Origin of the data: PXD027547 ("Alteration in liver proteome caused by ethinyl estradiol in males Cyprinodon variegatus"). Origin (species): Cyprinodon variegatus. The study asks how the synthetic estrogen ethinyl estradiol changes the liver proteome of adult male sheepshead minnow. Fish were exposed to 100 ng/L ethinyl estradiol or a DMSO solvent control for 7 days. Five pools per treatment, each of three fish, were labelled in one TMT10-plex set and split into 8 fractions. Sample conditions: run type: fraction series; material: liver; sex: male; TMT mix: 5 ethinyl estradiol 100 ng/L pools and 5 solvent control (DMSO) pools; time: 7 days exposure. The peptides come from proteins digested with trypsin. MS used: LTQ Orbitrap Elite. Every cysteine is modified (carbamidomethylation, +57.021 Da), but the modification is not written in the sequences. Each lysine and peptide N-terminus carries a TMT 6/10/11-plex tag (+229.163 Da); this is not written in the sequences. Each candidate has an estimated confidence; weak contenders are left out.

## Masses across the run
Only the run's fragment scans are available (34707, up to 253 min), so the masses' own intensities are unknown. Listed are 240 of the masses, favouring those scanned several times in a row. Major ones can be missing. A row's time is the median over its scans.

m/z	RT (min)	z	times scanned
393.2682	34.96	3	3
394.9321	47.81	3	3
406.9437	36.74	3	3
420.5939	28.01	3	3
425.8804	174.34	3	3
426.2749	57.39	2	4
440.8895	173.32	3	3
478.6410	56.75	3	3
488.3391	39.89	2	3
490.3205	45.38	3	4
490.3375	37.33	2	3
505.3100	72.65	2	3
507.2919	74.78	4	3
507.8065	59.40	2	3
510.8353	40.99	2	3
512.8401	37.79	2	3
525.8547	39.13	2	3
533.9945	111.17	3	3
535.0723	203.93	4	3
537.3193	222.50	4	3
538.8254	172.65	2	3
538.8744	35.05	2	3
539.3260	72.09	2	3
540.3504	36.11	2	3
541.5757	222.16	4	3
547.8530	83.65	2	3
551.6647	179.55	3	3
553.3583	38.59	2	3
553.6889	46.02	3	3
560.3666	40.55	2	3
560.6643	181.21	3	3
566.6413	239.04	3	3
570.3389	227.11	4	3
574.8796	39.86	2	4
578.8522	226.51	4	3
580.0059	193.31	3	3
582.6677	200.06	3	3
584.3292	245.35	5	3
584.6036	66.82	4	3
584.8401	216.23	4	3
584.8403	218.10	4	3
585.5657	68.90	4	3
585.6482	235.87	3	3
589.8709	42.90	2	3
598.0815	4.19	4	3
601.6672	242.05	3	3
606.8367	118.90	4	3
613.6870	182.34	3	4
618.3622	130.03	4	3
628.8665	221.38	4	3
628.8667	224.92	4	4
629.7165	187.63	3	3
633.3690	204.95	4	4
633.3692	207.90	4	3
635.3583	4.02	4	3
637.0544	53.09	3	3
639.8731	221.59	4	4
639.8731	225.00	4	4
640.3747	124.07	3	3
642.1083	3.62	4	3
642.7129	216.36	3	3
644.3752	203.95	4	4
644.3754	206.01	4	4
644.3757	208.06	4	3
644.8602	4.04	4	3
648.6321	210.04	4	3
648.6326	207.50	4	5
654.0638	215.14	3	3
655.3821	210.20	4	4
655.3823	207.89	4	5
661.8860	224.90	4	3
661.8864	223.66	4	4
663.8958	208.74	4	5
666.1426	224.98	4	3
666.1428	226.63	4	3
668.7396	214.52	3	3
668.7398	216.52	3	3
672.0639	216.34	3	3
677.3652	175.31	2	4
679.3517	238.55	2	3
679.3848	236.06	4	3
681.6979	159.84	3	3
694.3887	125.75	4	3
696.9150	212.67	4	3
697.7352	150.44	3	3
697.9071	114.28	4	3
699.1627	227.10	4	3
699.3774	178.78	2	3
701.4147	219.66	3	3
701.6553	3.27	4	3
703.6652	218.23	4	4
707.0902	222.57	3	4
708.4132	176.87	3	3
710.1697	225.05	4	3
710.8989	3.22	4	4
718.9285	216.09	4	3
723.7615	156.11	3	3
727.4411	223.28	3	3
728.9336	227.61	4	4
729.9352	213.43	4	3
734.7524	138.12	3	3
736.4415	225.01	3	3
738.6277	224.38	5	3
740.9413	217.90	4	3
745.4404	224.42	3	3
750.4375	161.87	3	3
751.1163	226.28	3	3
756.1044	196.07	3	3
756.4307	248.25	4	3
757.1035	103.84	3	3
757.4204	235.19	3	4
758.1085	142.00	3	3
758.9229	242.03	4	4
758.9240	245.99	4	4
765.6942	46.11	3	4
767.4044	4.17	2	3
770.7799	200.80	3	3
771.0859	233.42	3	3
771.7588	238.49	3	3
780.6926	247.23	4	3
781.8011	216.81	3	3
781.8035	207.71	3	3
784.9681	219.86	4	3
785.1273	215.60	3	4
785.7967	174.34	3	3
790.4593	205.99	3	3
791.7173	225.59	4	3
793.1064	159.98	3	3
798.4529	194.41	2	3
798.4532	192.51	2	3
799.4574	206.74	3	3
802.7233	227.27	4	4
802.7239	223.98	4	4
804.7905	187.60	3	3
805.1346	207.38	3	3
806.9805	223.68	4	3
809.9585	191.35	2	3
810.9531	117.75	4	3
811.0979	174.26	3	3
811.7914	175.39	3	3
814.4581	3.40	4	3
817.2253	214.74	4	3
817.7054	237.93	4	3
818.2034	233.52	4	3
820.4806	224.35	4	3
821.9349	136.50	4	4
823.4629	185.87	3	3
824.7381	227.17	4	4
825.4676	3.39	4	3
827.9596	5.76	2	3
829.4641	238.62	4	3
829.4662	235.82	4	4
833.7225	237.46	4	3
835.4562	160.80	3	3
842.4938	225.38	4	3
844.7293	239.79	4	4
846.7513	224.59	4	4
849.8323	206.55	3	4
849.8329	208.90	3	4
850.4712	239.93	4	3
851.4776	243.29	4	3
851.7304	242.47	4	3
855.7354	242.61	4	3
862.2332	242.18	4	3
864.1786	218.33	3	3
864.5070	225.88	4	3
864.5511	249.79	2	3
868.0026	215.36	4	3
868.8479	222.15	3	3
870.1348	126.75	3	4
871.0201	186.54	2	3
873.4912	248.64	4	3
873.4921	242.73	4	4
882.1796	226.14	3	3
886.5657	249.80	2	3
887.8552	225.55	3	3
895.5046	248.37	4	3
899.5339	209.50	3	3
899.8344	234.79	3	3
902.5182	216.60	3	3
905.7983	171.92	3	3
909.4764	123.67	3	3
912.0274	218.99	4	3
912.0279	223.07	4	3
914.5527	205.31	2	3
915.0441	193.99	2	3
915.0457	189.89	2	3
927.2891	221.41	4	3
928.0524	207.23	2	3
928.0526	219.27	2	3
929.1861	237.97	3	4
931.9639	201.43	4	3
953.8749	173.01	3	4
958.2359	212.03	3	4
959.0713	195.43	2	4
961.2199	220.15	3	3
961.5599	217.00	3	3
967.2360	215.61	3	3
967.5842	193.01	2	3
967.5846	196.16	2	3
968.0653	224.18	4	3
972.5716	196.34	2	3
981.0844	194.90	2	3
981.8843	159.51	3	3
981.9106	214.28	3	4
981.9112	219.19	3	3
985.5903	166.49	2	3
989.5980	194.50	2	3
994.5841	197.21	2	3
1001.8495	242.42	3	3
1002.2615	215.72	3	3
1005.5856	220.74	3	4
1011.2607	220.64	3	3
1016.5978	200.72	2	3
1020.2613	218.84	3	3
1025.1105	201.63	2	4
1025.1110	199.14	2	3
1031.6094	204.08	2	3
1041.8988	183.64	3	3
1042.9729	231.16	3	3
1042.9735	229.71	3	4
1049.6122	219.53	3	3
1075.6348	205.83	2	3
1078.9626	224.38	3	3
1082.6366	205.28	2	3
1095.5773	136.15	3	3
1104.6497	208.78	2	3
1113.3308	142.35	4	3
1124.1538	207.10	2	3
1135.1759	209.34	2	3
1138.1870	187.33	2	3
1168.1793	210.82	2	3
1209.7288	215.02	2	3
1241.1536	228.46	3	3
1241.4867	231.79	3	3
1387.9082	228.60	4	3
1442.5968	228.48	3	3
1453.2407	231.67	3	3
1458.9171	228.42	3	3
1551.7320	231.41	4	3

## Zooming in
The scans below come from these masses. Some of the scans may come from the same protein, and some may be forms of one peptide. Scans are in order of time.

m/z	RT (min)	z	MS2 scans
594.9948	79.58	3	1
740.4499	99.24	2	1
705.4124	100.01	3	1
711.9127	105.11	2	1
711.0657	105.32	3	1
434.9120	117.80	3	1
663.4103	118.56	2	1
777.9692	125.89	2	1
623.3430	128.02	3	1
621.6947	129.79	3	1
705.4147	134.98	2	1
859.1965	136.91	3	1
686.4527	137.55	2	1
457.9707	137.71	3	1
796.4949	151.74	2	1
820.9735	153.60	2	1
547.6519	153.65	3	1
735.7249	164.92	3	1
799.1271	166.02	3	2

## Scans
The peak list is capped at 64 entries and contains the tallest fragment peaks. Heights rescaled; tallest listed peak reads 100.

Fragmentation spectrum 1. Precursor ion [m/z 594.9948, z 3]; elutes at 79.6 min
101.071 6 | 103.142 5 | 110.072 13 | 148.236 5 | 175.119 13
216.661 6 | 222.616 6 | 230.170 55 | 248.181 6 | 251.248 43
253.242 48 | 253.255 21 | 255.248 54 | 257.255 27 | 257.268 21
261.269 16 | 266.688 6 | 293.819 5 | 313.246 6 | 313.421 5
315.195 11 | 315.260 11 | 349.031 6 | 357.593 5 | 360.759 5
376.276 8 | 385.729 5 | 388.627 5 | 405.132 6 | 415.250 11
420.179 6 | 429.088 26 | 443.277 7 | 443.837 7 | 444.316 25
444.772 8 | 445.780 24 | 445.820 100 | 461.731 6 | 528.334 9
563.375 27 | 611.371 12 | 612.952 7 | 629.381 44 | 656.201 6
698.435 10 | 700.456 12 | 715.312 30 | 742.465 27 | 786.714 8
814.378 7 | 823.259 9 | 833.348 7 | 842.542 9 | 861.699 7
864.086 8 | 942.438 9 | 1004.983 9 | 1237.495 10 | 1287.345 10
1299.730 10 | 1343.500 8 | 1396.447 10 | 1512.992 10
Fragment annotation: 175.119: y1 +R; 715.312: y6; 814.378: y7 +V; 942.438: y8 +Q; 415.250: b2 +QG; 528.334: b3 +L; 629.381: b4 +T; 742.465: b5 +L; 611.371: b4-H2O; 101.071: imm(Q); 110.072: imm(H); 230.170: cleaved tag
Candidate: QGLTLVQVSSHNDR - 0.99
From: Apolipoprotein Bb, tandem duplicate 2 (A0A3Q2C8H7)

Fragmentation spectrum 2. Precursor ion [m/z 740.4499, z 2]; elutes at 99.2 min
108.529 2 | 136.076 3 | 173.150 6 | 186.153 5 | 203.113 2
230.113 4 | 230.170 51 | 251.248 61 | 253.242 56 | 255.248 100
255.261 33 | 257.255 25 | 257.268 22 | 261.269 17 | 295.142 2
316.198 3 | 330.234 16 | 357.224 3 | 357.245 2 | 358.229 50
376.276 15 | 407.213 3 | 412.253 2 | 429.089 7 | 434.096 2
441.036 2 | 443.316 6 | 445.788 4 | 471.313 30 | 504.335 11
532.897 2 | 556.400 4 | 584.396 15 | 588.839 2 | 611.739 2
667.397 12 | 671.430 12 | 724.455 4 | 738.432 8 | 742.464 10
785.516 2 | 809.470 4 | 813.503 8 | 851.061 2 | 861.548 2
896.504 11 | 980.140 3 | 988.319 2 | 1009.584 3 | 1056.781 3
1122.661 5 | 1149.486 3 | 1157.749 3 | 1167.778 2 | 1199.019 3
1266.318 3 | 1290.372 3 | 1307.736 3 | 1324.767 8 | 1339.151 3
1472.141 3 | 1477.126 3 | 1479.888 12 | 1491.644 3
Fragment annotation: 376.276: y1 +K; 504.335: y2 +Q; 667.397: y3 +Y; 738.432: y4 +A; 809.470: y5 +A; 896.504: y6 +S; 1009.584: y7 +I; 1122.661: y8 +L; 358.229: b1 +Q; 471.313: b2 +L; 584.396: b3 +I; 671.430: b4 +S; 742.464: b5 +A; 813.503: b6 +A; 724.455: b5-H2O; 330.234: a1; 443.316: a2; 556.400: a3; 1479.888: p; 230.113: internal-SAA; 136.076: imm(Y); 230.170: cleaved tag
Candidate: QLISAAYQK - 0.99
From: Annexin (A0A3Q2CUX3)

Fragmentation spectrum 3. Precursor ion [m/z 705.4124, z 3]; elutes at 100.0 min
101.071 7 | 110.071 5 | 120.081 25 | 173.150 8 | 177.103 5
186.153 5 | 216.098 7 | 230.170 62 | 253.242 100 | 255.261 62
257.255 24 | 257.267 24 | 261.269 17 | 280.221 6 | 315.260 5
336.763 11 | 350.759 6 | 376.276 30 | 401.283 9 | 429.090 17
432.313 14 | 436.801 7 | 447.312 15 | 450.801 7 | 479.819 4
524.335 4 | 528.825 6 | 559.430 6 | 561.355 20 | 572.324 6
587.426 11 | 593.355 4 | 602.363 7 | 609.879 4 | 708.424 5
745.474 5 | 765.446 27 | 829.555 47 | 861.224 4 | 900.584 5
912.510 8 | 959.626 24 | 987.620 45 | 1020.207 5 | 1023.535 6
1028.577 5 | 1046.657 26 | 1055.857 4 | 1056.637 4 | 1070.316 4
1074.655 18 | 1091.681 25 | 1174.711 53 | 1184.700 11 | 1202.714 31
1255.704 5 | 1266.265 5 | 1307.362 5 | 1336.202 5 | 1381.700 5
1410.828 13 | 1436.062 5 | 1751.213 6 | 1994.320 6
Fragment annotation: 376.276: y1 +K; 447.312: y2 +A; 561.355: y3 +N; 708.424: y4 +F; 765.446: y5 +G; 912.510: y6 +F; 587.426: b1 +K; 350.759: b2 2+ +I; 829.555: b3 +E; 900.584: b4 +A; 450.801: b4 2+; 987.620: b5 +S; 1074.655: b6 +S; 1202.714: b7 +Q; 1056.637: b6-H2O; 528.825: b6-H2O 2+; 1184.700: b7-H2O; 559.430: a1; 959.626: a5; 1046.657: a6; 1174.711: a7; 101.071: imm(Q); 120.081: imm(F); 230.170: cleaved tag
Candidate: KIEASSQFGFNAK - 0.99
From: Apolipoprotein Bb, tandem duplicate 2 (A0A3Q2C8H7)

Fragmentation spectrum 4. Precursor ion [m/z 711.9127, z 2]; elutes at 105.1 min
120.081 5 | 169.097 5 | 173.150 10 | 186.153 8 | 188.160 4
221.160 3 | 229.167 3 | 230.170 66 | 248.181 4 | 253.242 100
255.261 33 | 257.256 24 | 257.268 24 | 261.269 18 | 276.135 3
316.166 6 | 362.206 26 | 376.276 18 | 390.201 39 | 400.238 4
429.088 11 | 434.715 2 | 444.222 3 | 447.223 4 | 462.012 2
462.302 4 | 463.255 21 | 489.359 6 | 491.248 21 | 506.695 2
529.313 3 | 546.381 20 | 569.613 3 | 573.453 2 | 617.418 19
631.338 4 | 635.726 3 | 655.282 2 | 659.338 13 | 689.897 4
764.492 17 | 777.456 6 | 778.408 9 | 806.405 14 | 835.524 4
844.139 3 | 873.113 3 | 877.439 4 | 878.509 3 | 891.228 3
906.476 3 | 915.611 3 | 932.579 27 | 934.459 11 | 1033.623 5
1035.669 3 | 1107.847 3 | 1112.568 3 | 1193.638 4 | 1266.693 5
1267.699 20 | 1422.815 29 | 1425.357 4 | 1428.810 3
Fragment annotation: 376.276: y1 +K; 489.359: y2 +L; 546.381: y3 +G; 617.418: y4 +A; 764.492: y5 +F; 835.524: y6 +A; 932.579: y7 +P; 1033.623: y8 +T; 390.201: b1 +C; 491.248: b2 +T; 659.338: b4 +PA; 806.405: b5 +F; 877.439: b6 +A; 934.459: b7 +G; 362.206: a1; 463.255: a2; 778.408: a5; 906.476: a7; 1422.815: p; 276.135: internal-FAG; 316.166: internal-PAF; 444.222: internal-PAFAG; 120.081: imm(F); 230.170: cleaved tag
Candidate: CTPAFAGLK - 0.99
From: Apolipoprotein Bb, tandem duplicate 2 (A0A3Q2C8H7)

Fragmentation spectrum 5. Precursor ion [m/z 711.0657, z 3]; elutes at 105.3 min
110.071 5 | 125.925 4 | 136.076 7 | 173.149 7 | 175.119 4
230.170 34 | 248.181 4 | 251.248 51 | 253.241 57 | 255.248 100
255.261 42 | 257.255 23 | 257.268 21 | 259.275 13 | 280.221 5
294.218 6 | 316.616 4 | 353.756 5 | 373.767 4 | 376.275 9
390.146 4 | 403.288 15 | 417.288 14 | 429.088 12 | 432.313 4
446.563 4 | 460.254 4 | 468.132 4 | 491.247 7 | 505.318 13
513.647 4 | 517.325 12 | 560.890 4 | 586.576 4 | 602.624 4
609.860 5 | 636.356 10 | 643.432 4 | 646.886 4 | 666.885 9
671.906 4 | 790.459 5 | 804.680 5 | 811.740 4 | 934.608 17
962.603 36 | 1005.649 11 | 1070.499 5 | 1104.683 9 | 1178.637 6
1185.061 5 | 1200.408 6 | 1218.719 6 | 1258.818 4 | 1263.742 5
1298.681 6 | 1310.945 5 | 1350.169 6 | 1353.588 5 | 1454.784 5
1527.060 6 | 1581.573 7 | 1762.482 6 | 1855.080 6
Fragment annotation: 376.275: y1 +K; 505.318: y2 +E; 636.356: y3 +M; 294.218: b1 2+ +K; 417.288: b3 2+ +FV; 962.603: b4 +E; 517.325: b5 2+ +A; 1104.683: b6 +A; 1218.719: b7 +N; 609.860: b7 2+; 666.885: b8 2+ +N; 934.608: a4; 136.076: imm(Y); 230.170: cleaved tag
Candidate: KFVEAANNYMEK - 0.99
From: Apolipoprotein Bb, tandem duplicate 2 (A0A3Q2C8H7)

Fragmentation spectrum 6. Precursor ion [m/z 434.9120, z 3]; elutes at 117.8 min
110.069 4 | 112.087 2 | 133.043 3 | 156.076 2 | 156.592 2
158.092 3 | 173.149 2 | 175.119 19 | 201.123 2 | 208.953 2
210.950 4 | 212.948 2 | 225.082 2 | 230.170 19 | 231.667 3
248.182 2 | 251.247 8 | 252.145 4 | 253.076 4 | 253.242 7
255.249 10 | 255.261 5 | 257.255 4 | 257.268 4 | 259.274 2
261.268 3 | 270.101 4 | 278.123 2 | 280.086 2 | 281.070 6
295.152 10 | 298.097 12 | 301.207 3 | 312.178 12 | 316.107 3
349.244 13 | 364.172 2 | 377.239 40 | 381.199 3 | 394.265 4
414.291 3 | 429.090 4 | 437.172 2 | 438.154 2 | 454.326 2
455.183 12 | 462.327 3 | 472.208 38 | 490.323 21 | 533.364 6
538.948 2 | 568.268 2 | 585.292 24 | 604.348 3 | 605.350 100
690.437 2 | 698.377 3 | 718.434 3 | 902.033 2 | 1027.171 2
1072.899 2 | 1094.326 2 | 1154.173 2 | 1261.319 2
Fragment annotation: 175.119: y1 +R; 312.178: y2 +H; 156.592: y2 2+; 472.208: y3 +C; 585.292: y4 +L; 698.377: y5 +I; 377.239: b1 +F; 490.323: b2 +I; 605.350: b3 +D; 718.434: b4 +I; 158.092: y1-NH3; 295.152: y2-NH3; 455.183: y3-NH3; 568.268: y4-NH3; 349.244: a1; 462.327: a2; 690.437: a4; 270.101: internal-CH-CO; 298.097: internal-CH; 110.069: imm(H); 112.087: imm(R-NH3); 133.043: imm(C(cam)); 230.170: cleaved tag
Candidate: FIDILCHR - 0.99
From: Annexin (A0A3Q2CUX3)

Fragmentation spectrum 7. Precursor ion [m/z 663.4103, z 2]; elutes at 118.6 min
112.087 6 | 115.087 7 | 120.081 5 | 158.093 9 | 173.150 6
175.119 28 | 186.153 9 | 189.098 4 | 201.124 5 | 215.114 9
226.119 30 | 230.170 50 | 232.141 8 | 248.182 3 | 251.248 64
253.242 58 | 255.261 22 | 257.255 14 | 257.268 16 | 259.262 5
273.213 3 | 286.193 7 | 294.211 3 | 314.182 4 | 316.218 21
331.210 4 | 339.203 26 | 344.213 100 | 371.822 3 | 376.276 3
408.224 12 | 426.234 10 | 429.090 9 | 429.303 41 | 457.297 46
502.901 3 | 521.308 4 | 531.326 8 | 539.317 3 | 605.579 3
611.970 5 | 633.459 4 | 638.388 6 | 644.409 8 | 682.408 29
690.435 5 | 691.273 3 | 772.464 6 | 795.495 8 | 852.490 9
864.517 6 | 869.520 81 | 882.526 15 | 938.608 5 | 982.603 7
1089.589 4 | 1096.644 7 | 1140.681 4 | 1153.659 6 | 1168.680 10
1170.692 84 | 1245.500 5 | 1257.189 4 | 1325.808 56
Fragment annotation: 175.119: y1 +R; 232.141: y2 +G; 331.210: y3 +V; 531.326: y5 +SL; 644.409: y6 +L; 772.464: y7 +Q; 869.520: y8 +P; 982.603: y9 +I; 344.213: b1 +N; 457.297: b2 +I; 682.408: b4 +PQ; 795.495: b5 +L; 882.526: b6 +S; 158.093: y1-NH3; 215.114: y2-NH3; 314.182: y3-NH3; 852.490: y8-NH3; 864.517: b6-H2O; 316.218: a1; 429.303: a2; 1325.808: p; 201.124: internal-LS; 226.119: internal-PQ; 339.203: internal-IPQ; 426.234: internal-PQLS; 539.317: internal-PQLSL; 638.388: internal-PQLSLV; 112.087: imm(R-NH3); 230.170: cleaved tag
Candidate: NIPQLSLVGR - 0.99
From: Apolipoprotein Bb, tandem duplicate 2 (A0A3Q2C8H7)

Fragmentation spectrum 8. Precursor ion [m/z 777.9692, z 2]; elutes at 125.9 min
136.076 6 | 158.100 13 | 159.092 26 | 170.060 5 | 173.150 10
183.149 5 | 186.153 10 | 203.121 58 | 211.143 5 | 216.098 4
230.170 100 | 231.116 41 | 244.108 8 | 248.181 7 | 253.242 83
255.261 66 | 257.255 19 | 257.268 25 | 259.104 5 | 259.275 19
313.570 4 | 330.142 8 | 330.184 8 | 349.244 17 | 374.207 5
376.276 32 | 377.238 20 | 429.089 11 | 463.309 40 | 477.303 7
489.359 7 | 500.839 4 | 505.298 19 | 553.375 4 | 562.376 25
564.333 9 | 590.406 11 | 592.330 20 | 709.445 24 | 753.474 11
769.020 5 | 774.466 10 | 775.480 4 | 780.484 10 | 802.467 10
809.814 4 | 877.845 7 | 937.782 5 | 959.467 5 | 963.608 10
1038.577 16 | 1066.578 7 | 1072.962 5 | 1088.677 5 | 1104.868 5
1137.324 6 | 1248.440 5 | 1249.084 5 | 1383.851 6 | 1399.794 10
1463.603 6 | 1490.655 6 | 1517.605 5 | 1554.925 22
Fragment annotation: 376.276: y1 +K; 489.359: y2 +I; 590.406: y3 +T; 753.474: y4 +Y; 963.608: y6 +PI; 377.238: b1 +F; 505.298: b2 +Q; 592.330: b3 +S; 802.467: b5 +PI; 1066.578: b7 +YT; 349.244: a1; 477.303: a2; 564.333: a3; 774.466: a5; 1038.577: a7; 1554.925: p; 136.076: imm(Y); 230.170: cleaved tag
Candidate: FQSPIYTIK - 0.99
From: Apolipoprotein Bb, tandem duplicate 2 (A0A3Q2C8H7)

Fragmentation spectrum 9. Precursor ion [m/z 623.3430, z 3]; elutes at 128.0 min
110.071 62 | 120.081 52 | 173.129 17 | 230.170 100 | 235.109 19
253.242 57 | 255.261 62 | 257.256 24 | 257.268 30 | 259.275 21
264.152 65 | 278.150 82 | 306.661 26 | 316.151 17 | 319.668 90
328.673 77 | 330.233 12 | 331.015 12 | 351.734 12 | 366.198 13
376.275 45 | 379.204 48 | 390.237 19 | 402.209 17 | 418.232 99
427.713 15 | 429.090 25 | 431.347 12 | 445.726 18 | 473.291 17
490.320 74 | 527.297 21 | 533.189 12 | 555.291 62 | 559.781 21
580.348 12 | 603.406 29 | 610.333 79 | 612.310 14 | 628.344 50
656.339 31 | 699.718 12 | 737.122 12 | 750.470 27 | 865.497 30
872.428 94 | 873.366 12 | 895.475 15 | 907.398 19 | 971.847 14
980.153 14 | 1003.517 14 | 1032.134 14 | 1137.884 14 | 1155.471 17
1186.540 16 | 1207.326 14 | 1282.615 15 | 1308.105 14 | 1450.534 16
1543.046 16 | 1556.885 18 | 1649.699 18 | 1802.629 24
Fragment annotation: 376.275: y1 +K; 490.320: y2 +N; 603.406: y3 +I; 750.470: y4 +F; 865.497: y5 +D; 418.232: b2 +GM; 555.291: b3 +H; 278.150: b3 2+; 656.339: b4 +T; 328.673: b4 2+; 402.209: b5 2+ +F; 445.726: b6 2+ +S; 1003.517: b7 +I; 559.781: b8 2+ +D; 473.291: y2-NH3; 319.668: b4-H2O 2+; 872.428: b6-H2O; 390.237: a2; 527.297: a3; 628.344: a4; 235.109: internal-FS; 316.151: internal-SID; 110.071: imm(H); 120.081: imm(F); 230.170: cleaved tag
Candidate: GMHTFSIDFINK - 0.99
From: Apolipoprotein Bb, tandem duplicate 2 (A0A3Q2C8H7)

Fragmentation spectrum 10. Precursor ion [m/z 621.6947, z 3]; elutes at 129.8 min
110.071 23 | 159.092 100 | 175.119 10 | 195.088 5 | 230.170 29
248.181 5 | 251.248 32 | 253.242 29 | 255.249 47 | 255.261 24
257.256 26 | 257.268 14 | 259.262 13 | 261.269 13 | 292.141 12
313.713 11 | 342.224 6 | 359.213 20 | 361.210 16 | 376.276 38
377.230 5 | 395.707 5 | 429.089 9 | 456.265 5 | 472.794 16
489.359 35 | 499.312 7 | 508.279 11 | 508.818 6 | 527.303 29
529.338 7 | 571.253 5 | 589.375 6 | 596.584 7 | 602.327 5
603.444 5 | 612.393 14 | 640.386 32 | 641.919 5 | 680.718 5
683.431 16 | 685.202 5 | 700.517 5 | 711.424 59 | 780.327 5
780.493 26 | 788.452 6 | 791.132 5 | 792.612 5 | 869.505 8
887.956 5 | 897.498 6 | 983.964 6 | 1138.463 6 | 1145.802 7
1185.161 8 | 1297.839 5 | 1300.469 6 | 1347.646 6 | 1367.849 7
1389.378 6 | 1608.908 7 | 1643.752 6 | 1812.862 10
Fragment annotation: 376.276: y1 +K; 489.359: y2 +I; 313.713: y3 2+ +H; 342.224: y4 2+ +G; 780.493: y5 +P; 359.213: b1 +E; 456.265: b2 +P; 527.303: b3 +A; 640.386: b4 +I; 711.424: b5 +A; 897.498: b6 +W; 499.312: a3; 612.393: a4; 683.431: a5; 869.505: a6; 195.088: internal-GH; 292.141: internal-PGH; 110.071: imm(H); 159.092: imm(W); 230.170: cleaved tag
Candidate: EPAIAWWPGHIK - 0.99
From: N-acetylgalactosamine-6-sulfatase (A0A3Q2E864)

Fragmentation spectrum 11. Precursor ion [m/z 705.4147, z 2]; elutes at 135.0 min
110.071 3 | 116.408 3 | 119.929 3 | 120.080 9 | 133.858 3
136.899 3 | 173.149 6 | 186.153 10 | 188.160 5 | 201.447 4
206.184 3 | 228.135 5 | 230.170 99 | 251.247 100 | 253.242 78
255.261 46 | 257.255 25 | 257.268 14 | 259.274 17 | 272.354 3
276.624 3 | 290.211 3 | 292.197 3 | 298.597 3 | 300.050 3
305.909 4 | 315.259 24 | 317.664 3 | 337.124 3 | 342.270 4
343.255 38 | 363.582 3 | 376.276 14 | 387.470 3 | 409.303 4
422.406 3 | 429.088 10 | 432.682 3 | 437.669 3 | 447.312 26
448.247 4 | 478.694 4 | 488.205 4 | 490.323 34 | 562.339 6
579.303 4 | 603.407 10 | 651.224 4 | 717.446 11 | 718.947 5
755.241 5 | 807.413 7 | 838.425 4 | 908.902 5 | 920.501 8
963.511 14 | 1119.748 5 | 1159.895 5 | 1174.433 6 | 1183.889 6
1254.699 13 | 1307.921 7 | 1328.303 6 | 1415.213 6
Fragment annotation: 376.276: y1 +K; 447.312: y2 +A; 562.339: y3 +D; 807.413: y5 +NM; 920.501: y6 +L; 343.255: b1 +L; 490.323: b2 +F; 603.407: b3 +L; 717.446: b4 +N; 963.511: b6 +MD; 315.259: a1; 120.080: imm(F); 230.170: cleaved tag
Candidate: LFLNMDAK - 0.99
From: Apolipoprotein Bb, tandem duplicate 2 (A0A3Q2C8H7)

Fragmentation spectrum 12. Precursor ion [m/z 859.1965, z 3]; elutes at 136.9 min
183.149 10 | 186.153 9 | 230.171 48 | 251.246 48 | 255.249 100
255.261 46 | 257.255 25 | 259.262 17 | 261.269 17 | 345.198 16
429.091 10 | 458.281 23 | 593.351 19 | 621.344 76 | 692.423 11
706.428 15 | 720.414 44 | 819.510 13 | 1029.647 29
Fragment annotation: 706.428: y5; 819.510: y6 +I; 1029.647: y8 +PI; 345.198: b1 +D; 458.281: b2 +L; 621.344: b3 +Y; 720.414: b4 +V; 593.351: a3; 230.171: cleaved tag
Candidate: DLYVPITASKPIIVGSSK - 0.90
From: Myotubularin related protein 6 (A0A3Q2DPX0)

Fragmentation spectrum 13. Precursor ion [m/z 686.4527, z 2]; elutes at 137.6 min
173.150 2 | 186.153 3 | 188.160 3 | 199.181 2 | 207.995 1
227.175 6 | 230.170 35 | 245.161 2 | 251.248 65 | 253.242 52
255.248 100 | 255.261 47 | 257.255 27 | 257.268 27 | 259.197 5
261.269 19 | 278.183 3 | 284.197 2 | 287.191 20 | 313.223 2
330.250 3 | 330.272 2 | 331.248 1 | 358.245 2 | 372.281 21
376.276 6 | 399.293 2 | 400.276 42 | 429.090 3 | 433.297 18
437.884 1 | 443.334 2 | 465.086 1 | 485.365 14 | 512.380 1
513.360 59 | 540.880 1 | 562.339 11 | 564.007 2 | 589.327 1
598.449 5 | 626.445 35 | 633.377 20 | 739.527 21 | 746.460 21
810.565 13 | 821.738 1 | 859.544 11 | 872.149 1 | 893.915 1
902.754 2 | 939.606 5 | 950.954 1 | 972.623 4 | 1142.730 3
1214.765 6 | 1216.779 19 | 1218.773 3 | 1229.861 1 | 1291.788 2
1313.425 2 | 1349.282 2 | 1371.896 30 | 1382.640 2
Fragment annotation: 376.276: y1 +K; 433.297: y2 +G; 562.339: y3 +E; 633.377: y4 +A; 746.460: y5 +L; 859.544: y6 +I; 972.623: y7 +L; 287.191: b1 +G; 400.276: b2 +L; 513.360: b3 +L; 626.445: b4 +I; 739.527: b5 +L; 810.565: b6 +A; 939.606: b7 +E; 259.197: a1; 372.281: a2; 485.365: a3; 598.449: a4; 1371.896: p; 230.170: cleaved tag
Candidate: GLLILAEGK - 0.99
From: Annexin (A0A3Q2CUX3)

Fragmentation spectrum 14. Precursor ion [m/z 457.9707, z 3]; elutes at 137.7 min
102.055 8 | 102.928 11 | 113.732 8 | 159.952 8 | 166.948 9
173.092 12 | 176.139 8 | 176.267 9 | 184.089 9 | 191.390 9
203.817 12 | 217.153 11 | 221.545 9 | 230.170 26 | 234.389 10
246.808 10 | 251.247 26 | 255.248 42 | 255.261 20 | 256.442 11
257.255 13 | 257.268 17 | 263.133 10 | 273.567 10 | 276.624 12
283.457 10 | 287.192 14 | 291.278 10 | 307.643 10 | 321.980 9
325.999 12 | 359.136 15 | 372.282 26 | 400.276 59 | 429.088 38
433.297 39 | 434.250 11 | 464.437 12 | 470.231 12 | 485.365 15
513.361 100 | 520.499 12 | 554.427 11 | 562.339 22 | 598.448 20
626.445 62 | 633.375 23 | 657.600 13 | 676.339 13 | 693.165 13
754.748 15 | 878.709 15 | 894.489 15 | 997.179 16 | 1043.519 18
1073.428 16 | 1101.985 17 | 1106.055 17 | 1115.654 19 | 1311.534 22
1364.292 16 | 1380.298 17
The same neutral mass as scan 13, at another charge and at about the same time. The peaks in common include scan 13's b1, b2, b3, b4, y2, y3 and y4.
Fragment annotation: 433.297: y2 +GK; 217.153: y2 2+; 562.339: y3 +E; 633.375: y4 +A; 287.192: b1 +G; 400.276: b2 +L; 513.361: b3 +L; 626.445: b4 +I; 372.282: a2; 485.365: a3; 598.448: a4; 102.055: imm(E); 230.170: cleaved tag
Candidate: GLLILAEGK - 0.99
From: Annexin (A0A3Q2CUX3)

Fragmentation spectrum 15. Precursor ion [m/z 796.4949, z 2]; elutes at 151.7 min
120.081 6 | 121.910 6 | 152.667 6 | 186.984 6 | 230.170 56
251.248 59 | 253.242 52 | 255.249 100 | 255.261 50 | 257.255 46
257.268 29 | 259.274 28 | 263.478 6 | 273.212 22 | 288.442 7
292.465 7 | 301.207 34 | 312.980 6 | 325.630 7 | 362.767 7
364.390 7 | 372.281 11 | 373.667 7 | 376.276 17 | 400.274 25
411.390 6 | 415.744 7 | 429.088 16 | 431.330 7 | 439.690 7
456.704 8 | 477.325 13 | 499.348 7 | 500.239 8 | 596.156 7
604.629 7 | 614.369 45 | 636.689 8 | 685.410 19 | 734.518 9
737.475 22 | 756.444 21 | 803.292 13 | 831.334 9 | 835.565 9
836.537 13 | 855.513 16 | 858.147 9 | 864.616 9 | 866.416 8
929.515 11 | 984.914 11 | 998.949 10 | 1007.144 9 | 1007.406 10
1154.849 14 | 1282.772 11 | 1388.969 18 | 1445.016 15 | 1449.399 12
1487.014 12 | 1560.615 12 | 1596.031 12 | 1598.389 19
Fragment annotation: 376.276: y1 +K; 477.325: y2 +T; 737.475: y4 +FL; 836.537: y5 +V; 301.207: b1 +A; 400.274: b2 +V; 499.348: b3 +V; 614.369: b4 +D; 685.410: b5 +A; 756.444: b6 +A; 855.513: b7 +V; 273.212: a1; 372.281: a2; 120.081: imm(F); 230.170: cleaved tag
Candidate: AVVDAAVFLTK - 0.99
From: Myotubularin related protein 6 (A0A3Q2DPX0)

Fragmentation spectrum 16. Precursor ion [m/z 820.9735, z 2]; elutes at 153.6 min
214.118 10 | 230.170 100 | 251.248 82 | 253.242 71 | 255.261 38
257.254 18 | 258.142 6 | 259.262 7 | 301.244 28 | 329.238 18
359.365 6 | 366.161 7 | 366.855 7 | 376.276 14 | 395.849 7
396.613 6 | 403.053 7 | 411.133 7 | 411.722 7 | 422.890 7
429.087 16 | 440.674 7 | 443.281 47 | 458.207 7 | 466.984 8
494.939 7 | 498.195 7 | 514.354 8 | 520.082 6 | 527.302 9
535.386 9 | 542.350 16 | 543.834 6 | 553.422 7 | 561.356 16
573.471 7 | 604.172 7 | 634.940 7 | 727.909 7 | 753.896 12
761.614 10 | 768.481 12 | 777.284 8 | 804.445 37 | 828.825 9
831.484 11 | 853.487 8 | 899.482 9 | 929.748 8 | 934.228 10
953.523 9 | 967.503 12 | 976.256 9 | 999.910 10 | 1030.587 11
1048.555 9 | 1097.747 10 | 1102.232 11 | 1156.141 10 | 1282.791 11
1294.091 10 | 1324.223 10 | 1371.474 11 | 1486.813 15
Fragment annotation: 376.276: y1 +K; 561.356: y3 +NA; 329.238: b1 +V; 443.281: b2 +N; 542.350: b3 +V; 804.445: b5 +FD; 967.503: b6 +Y; 301.244: a1; 514.354: a3; 230.170: cleaved tag
Candidate: VNVFDYLNAK - 0.99
From: Apolipoprotein Bb, tandem duplicate 2 (A0A3Q2C8H7)

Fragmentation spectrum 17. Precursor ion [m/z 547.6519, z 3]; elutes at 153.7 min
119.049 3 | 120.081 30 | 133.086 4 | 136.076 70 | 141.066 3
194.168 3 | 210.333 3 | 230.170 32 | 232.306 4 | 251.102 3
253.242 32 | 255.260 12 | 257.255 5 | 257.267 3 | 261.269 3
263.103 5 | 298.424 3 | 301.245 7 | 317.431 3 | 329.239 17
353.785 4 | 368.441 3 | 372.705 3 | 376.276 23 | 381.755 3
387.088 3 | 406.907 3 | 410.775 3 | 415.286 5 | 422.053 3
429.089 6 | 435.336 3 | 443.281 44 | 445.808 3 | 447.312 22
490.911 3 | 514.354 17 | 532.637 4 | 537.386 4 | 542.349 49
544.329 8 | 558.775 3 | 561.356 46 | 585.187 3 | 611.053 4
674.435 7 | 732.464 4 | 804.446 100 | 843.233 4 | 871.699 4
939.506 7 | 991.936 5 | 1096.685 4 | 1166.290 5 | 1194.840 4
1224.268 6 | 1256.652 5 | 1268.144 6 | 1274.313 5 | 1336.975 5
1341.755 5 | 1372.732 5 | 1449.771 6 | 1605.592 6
Same neutral mass as scan 16, in a different charge state and at about the same time. The peaks in common include scan 16's b1, b2, b3, b5, y1 and y3.
Fragment annotation: 376.276: y1 +K; 447.312: y2 +A; 561.356: y3 +N; 674.435: y4 +L; 329.239: b1 +V; 443.281: b2 +N; 542.349: b3 +V; 804.446: b5 +FD; 544.329: y3-NH3; 301.245: a1; 415.286: a2; 514.354: a3; 263.103: internal-FD; 120.081: imm(F); 136.076: imm(Y); 230.170: cleaved tag
Candidate: VNVFDYLNAK - 0.99
From: Apolipoprotein Bb, tandem duplicate 2 (A0A3Q2C8H7)

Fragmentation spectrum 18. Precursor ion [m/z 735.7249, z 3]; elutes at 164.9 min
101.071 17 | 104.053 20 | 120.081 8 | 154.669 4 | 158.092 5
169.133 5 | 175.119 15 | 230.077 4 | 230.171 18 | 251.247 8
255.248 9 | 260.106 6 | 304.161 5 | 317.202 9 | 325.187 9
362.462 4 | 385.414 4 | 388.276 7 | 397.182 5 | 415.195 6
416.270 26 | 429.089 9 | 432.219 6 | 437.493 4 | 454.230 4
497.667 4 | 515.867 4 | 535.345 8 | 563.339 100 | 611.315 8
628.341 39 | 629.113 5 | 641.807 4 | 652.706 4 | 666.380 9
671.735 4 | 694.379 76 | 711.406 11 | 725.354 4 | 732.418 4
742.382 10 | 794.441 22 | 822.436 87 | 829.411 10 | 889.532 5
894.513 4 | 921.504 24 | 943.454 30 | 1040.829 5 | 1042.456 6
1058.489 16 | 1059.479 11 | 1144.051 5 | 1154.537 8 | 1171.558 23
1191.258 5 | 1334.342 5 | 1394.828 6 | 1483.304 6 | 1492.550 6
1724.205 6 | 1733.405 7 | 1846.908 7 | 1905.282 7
Fragment annotation: 175.119: y1 +R; 304.161: y2 +E; 432.219: y3 +Q; 628.341: y5 +PV; 742.382: y6 +N; 829.411: y7 +S; 943.454: y8 +N; 1058.489: y9 +D; 1171.558: y10 +L; 317.202: b1 +S; 416.270: b2 +V; 563.339: b3 +F; 694.379: b4 +M; 822.436: b5 +Q; 921.504: b6 +V; 158.092: y1-NH3; 415.195: y3-NH3; 611.315: y5-NH3; 725.354: y6-NH3; 1154.537: y10-NH3; 388.276: a2; 535.345: a3; 666.380: a4; 794.441: a5; 230.077: internal-DN; 260.106: internal-MQ; 325.187: internal-PVQ; 454.230: internal-PVQE; 101.071: imm(Q); 104.053: imm(M); 120.081: imm(F); 230.171: cleaved tag
Candidate: SVFMQVLLDNSNPVQER - 0.99
From: Apolipoprotein Bb, tandem duplicate 2 (A0A3Q2C8H7)

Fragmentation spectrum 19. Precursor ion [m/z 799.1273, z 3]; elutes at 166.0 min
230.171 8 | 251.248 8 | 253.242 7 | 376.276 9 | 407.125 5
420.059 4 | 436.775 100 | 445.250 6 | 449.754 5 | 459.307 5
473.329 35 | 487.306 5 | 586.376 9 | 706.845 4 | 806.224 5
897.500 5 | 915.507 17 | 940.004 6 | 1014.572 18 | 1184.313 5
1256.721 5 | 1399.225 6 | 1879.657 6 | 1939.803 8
Fragment annotation: 376.276: y1 +K; 473.329: y2 +P; 487.306: b3 +IGS; 586.376: b4 +V; 915.507: b7 +QSN; 1014.572: b8 +V; 897.500: b7-H2O; 1256.721: b10-H2O; 459.307: a3; 230.171: cleaved tag
Candidate: IGSVQSNVIFEGVSYLPK - 0.90
From: Apolipoprotein Bb, tandem duplicate 2 (A0A3Q2C8H7)

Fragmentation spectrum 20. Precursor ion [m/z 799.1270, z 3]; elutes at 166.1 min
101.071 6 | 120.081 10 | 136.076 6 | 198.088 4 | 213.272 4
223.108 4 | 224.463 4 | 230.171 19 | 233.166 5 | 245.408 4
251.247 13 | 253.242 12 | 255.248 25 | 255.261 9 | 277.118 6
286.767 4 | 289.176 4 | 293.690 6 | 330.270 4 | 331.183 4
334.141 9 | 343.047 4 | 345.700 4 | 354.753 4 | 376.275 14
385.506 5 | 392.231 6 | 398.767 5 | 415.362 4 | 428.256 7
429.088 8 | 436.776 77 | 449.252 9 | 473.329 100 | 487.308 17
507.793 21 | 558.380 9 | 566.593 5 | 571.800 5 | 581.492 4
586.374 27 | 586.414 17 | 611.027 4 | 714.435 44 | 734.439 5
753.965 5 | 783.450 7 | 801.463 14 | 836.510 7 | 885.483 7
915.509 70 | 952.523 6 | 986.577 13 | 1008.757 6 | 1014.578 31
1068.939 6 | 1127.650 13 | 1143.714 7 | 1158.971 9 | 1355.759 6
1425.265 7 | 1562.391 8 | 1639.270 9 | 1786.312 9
Same precursor as scan 19 and at about the same time. Shared peaks include that scan's b3, b4, b7, b8, y1 and y2.
Fragment annotation: 376.275: y1 +K; 473.329: y2 +P; 586.414: y3 +L; 836.510: y5 +SY; 487.308: b3 +IGS; 586.374: b4 +V; 714.435: b5 +Q; 801.463: b6 +S; 915.509: b7 +N; 1014.578: b8 +V; 1127.650: b9 +I; 783.450: b6-H2O; 558.380: a4; 986.577: a8; 277.118: internal-FE; 334.141: internal-FEG; 101.071: imm(Q); 120.081: imm(F); 136.076: imm(Y); 230.171: cleaved tag
Candidate: IGSVQSNVIFEGVSYLPK - 0.99
From: Apolipoprotein Bb, tandem duplicate 2 (A0A3Q2C8H7)

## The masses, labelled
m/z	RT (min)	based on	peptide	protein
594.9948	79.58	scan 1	QGLTLVQVSSHNDR	Apolipoprotein Bb, tandem duplicate 2 (A0A3Q2C8H7)
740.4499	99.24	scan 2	QLISAAYQK	Annexin (A0A3Q2CUX3)
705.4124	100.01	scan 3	KIEASSQFGFNAK	Apolipoprotein Bb, tandem duplicate 2 (A0A3Q2C8H7)
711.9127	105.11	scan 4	CTPAFAGLK	Apolipoprotein Bb, tandem duplicate 2 (A0A3Q2C8H7)
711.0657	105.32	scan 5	KFVEAANNYMEK	Apolipoprotein Bb, tandem duplicate 2 (A0A3Q2C8H7)
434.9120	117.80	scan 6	FIDILCHR	Annexin (A0A3Q2CUX3)
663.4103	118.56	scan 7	NIPQLSLVGR	Apolipoprotein Bb, tandem duplicate 2 (A0A3Q2C8H7)
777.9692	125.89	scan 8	FQSPIYTIK	Apolipoprotein Bb, tandem duplicate 2 (A0A3Q2C8H7)
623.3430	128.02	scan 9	GMHTFSIDFINK	Apolipoprotein Bb, tandem duplicate 2 (A0A3Q2C8H7)
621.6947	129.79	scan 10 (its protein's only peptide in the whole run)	EPAIAWWPGHIK	N-acetylgalactosamine-6-sulfatase (A0A3Q2E864) (rests on one peptide)
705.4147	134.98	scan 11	LFLNMDAK	Apolipoprotein Bb, tandem duplicate 2 (A0A3Q2C8H7)
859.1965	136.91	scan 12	DLYVPITASKPIIVGSSK	Myotubularin related protein 6 (A0A3Q2DPX0)
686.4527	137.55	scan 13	GLLILAEGK	Annexin (A0A3Q2CUX3)
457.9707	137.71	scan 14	GLLILAEGK	Annexin (A0A3Q2CUX3)
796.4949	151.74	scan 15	AVVDAAVFLTK	Myotubularin related protein 6 (A0A3Q2DPX0)
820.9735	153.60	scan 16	VNVFDYLNAK	Apolipoprotein Bb, tandem duplicate 2 (A0A3Q2C8H7)
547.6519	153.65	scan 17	VNVFDYLNAK	Apolipoprotein Bb, tandem duplicate 2 (A0A3Q2C8H7)
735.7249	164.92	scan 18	SVFMQVLLDNSNPVQER	Apolipoprotein Bb, tandem duplicate 2 (A0A3Q2C8H7)
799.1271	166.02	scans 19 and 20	IGSVQSNVIFEGVSYLPK	Apolipoprotein Bb, tandem duplicate 2 (A0A3Q2C8H7)

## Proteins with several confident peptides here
- Scans 1, 3, 4, 5, 7, 8, 9, 11, 16, 17, 18, 19 and 20: 11 peptides of Apolipoprotein Bb, tandem duplicate 2 (A0A3Q2C8H7). These scans cover residues 258-271, 518-534, 615-632, 933-941, 1054-1075, 1185-1196, 1222-1229, 1397-1409, 2568-2576 and 2860-2869 of its 3721 residues.
- Scans 2, 6, 13 and 14: 3 peptides of Annexin (A0A3Q2CUX3). These scans cover residues 71-79, 172-180 and 214-221 of its 340 residues.
- Scans 12 and 15: 2 peptides of Myotubularin related protein 6 (A0A3Q2DPX0). These scans cover residues 167-184 and 318-328 of its 657 residues.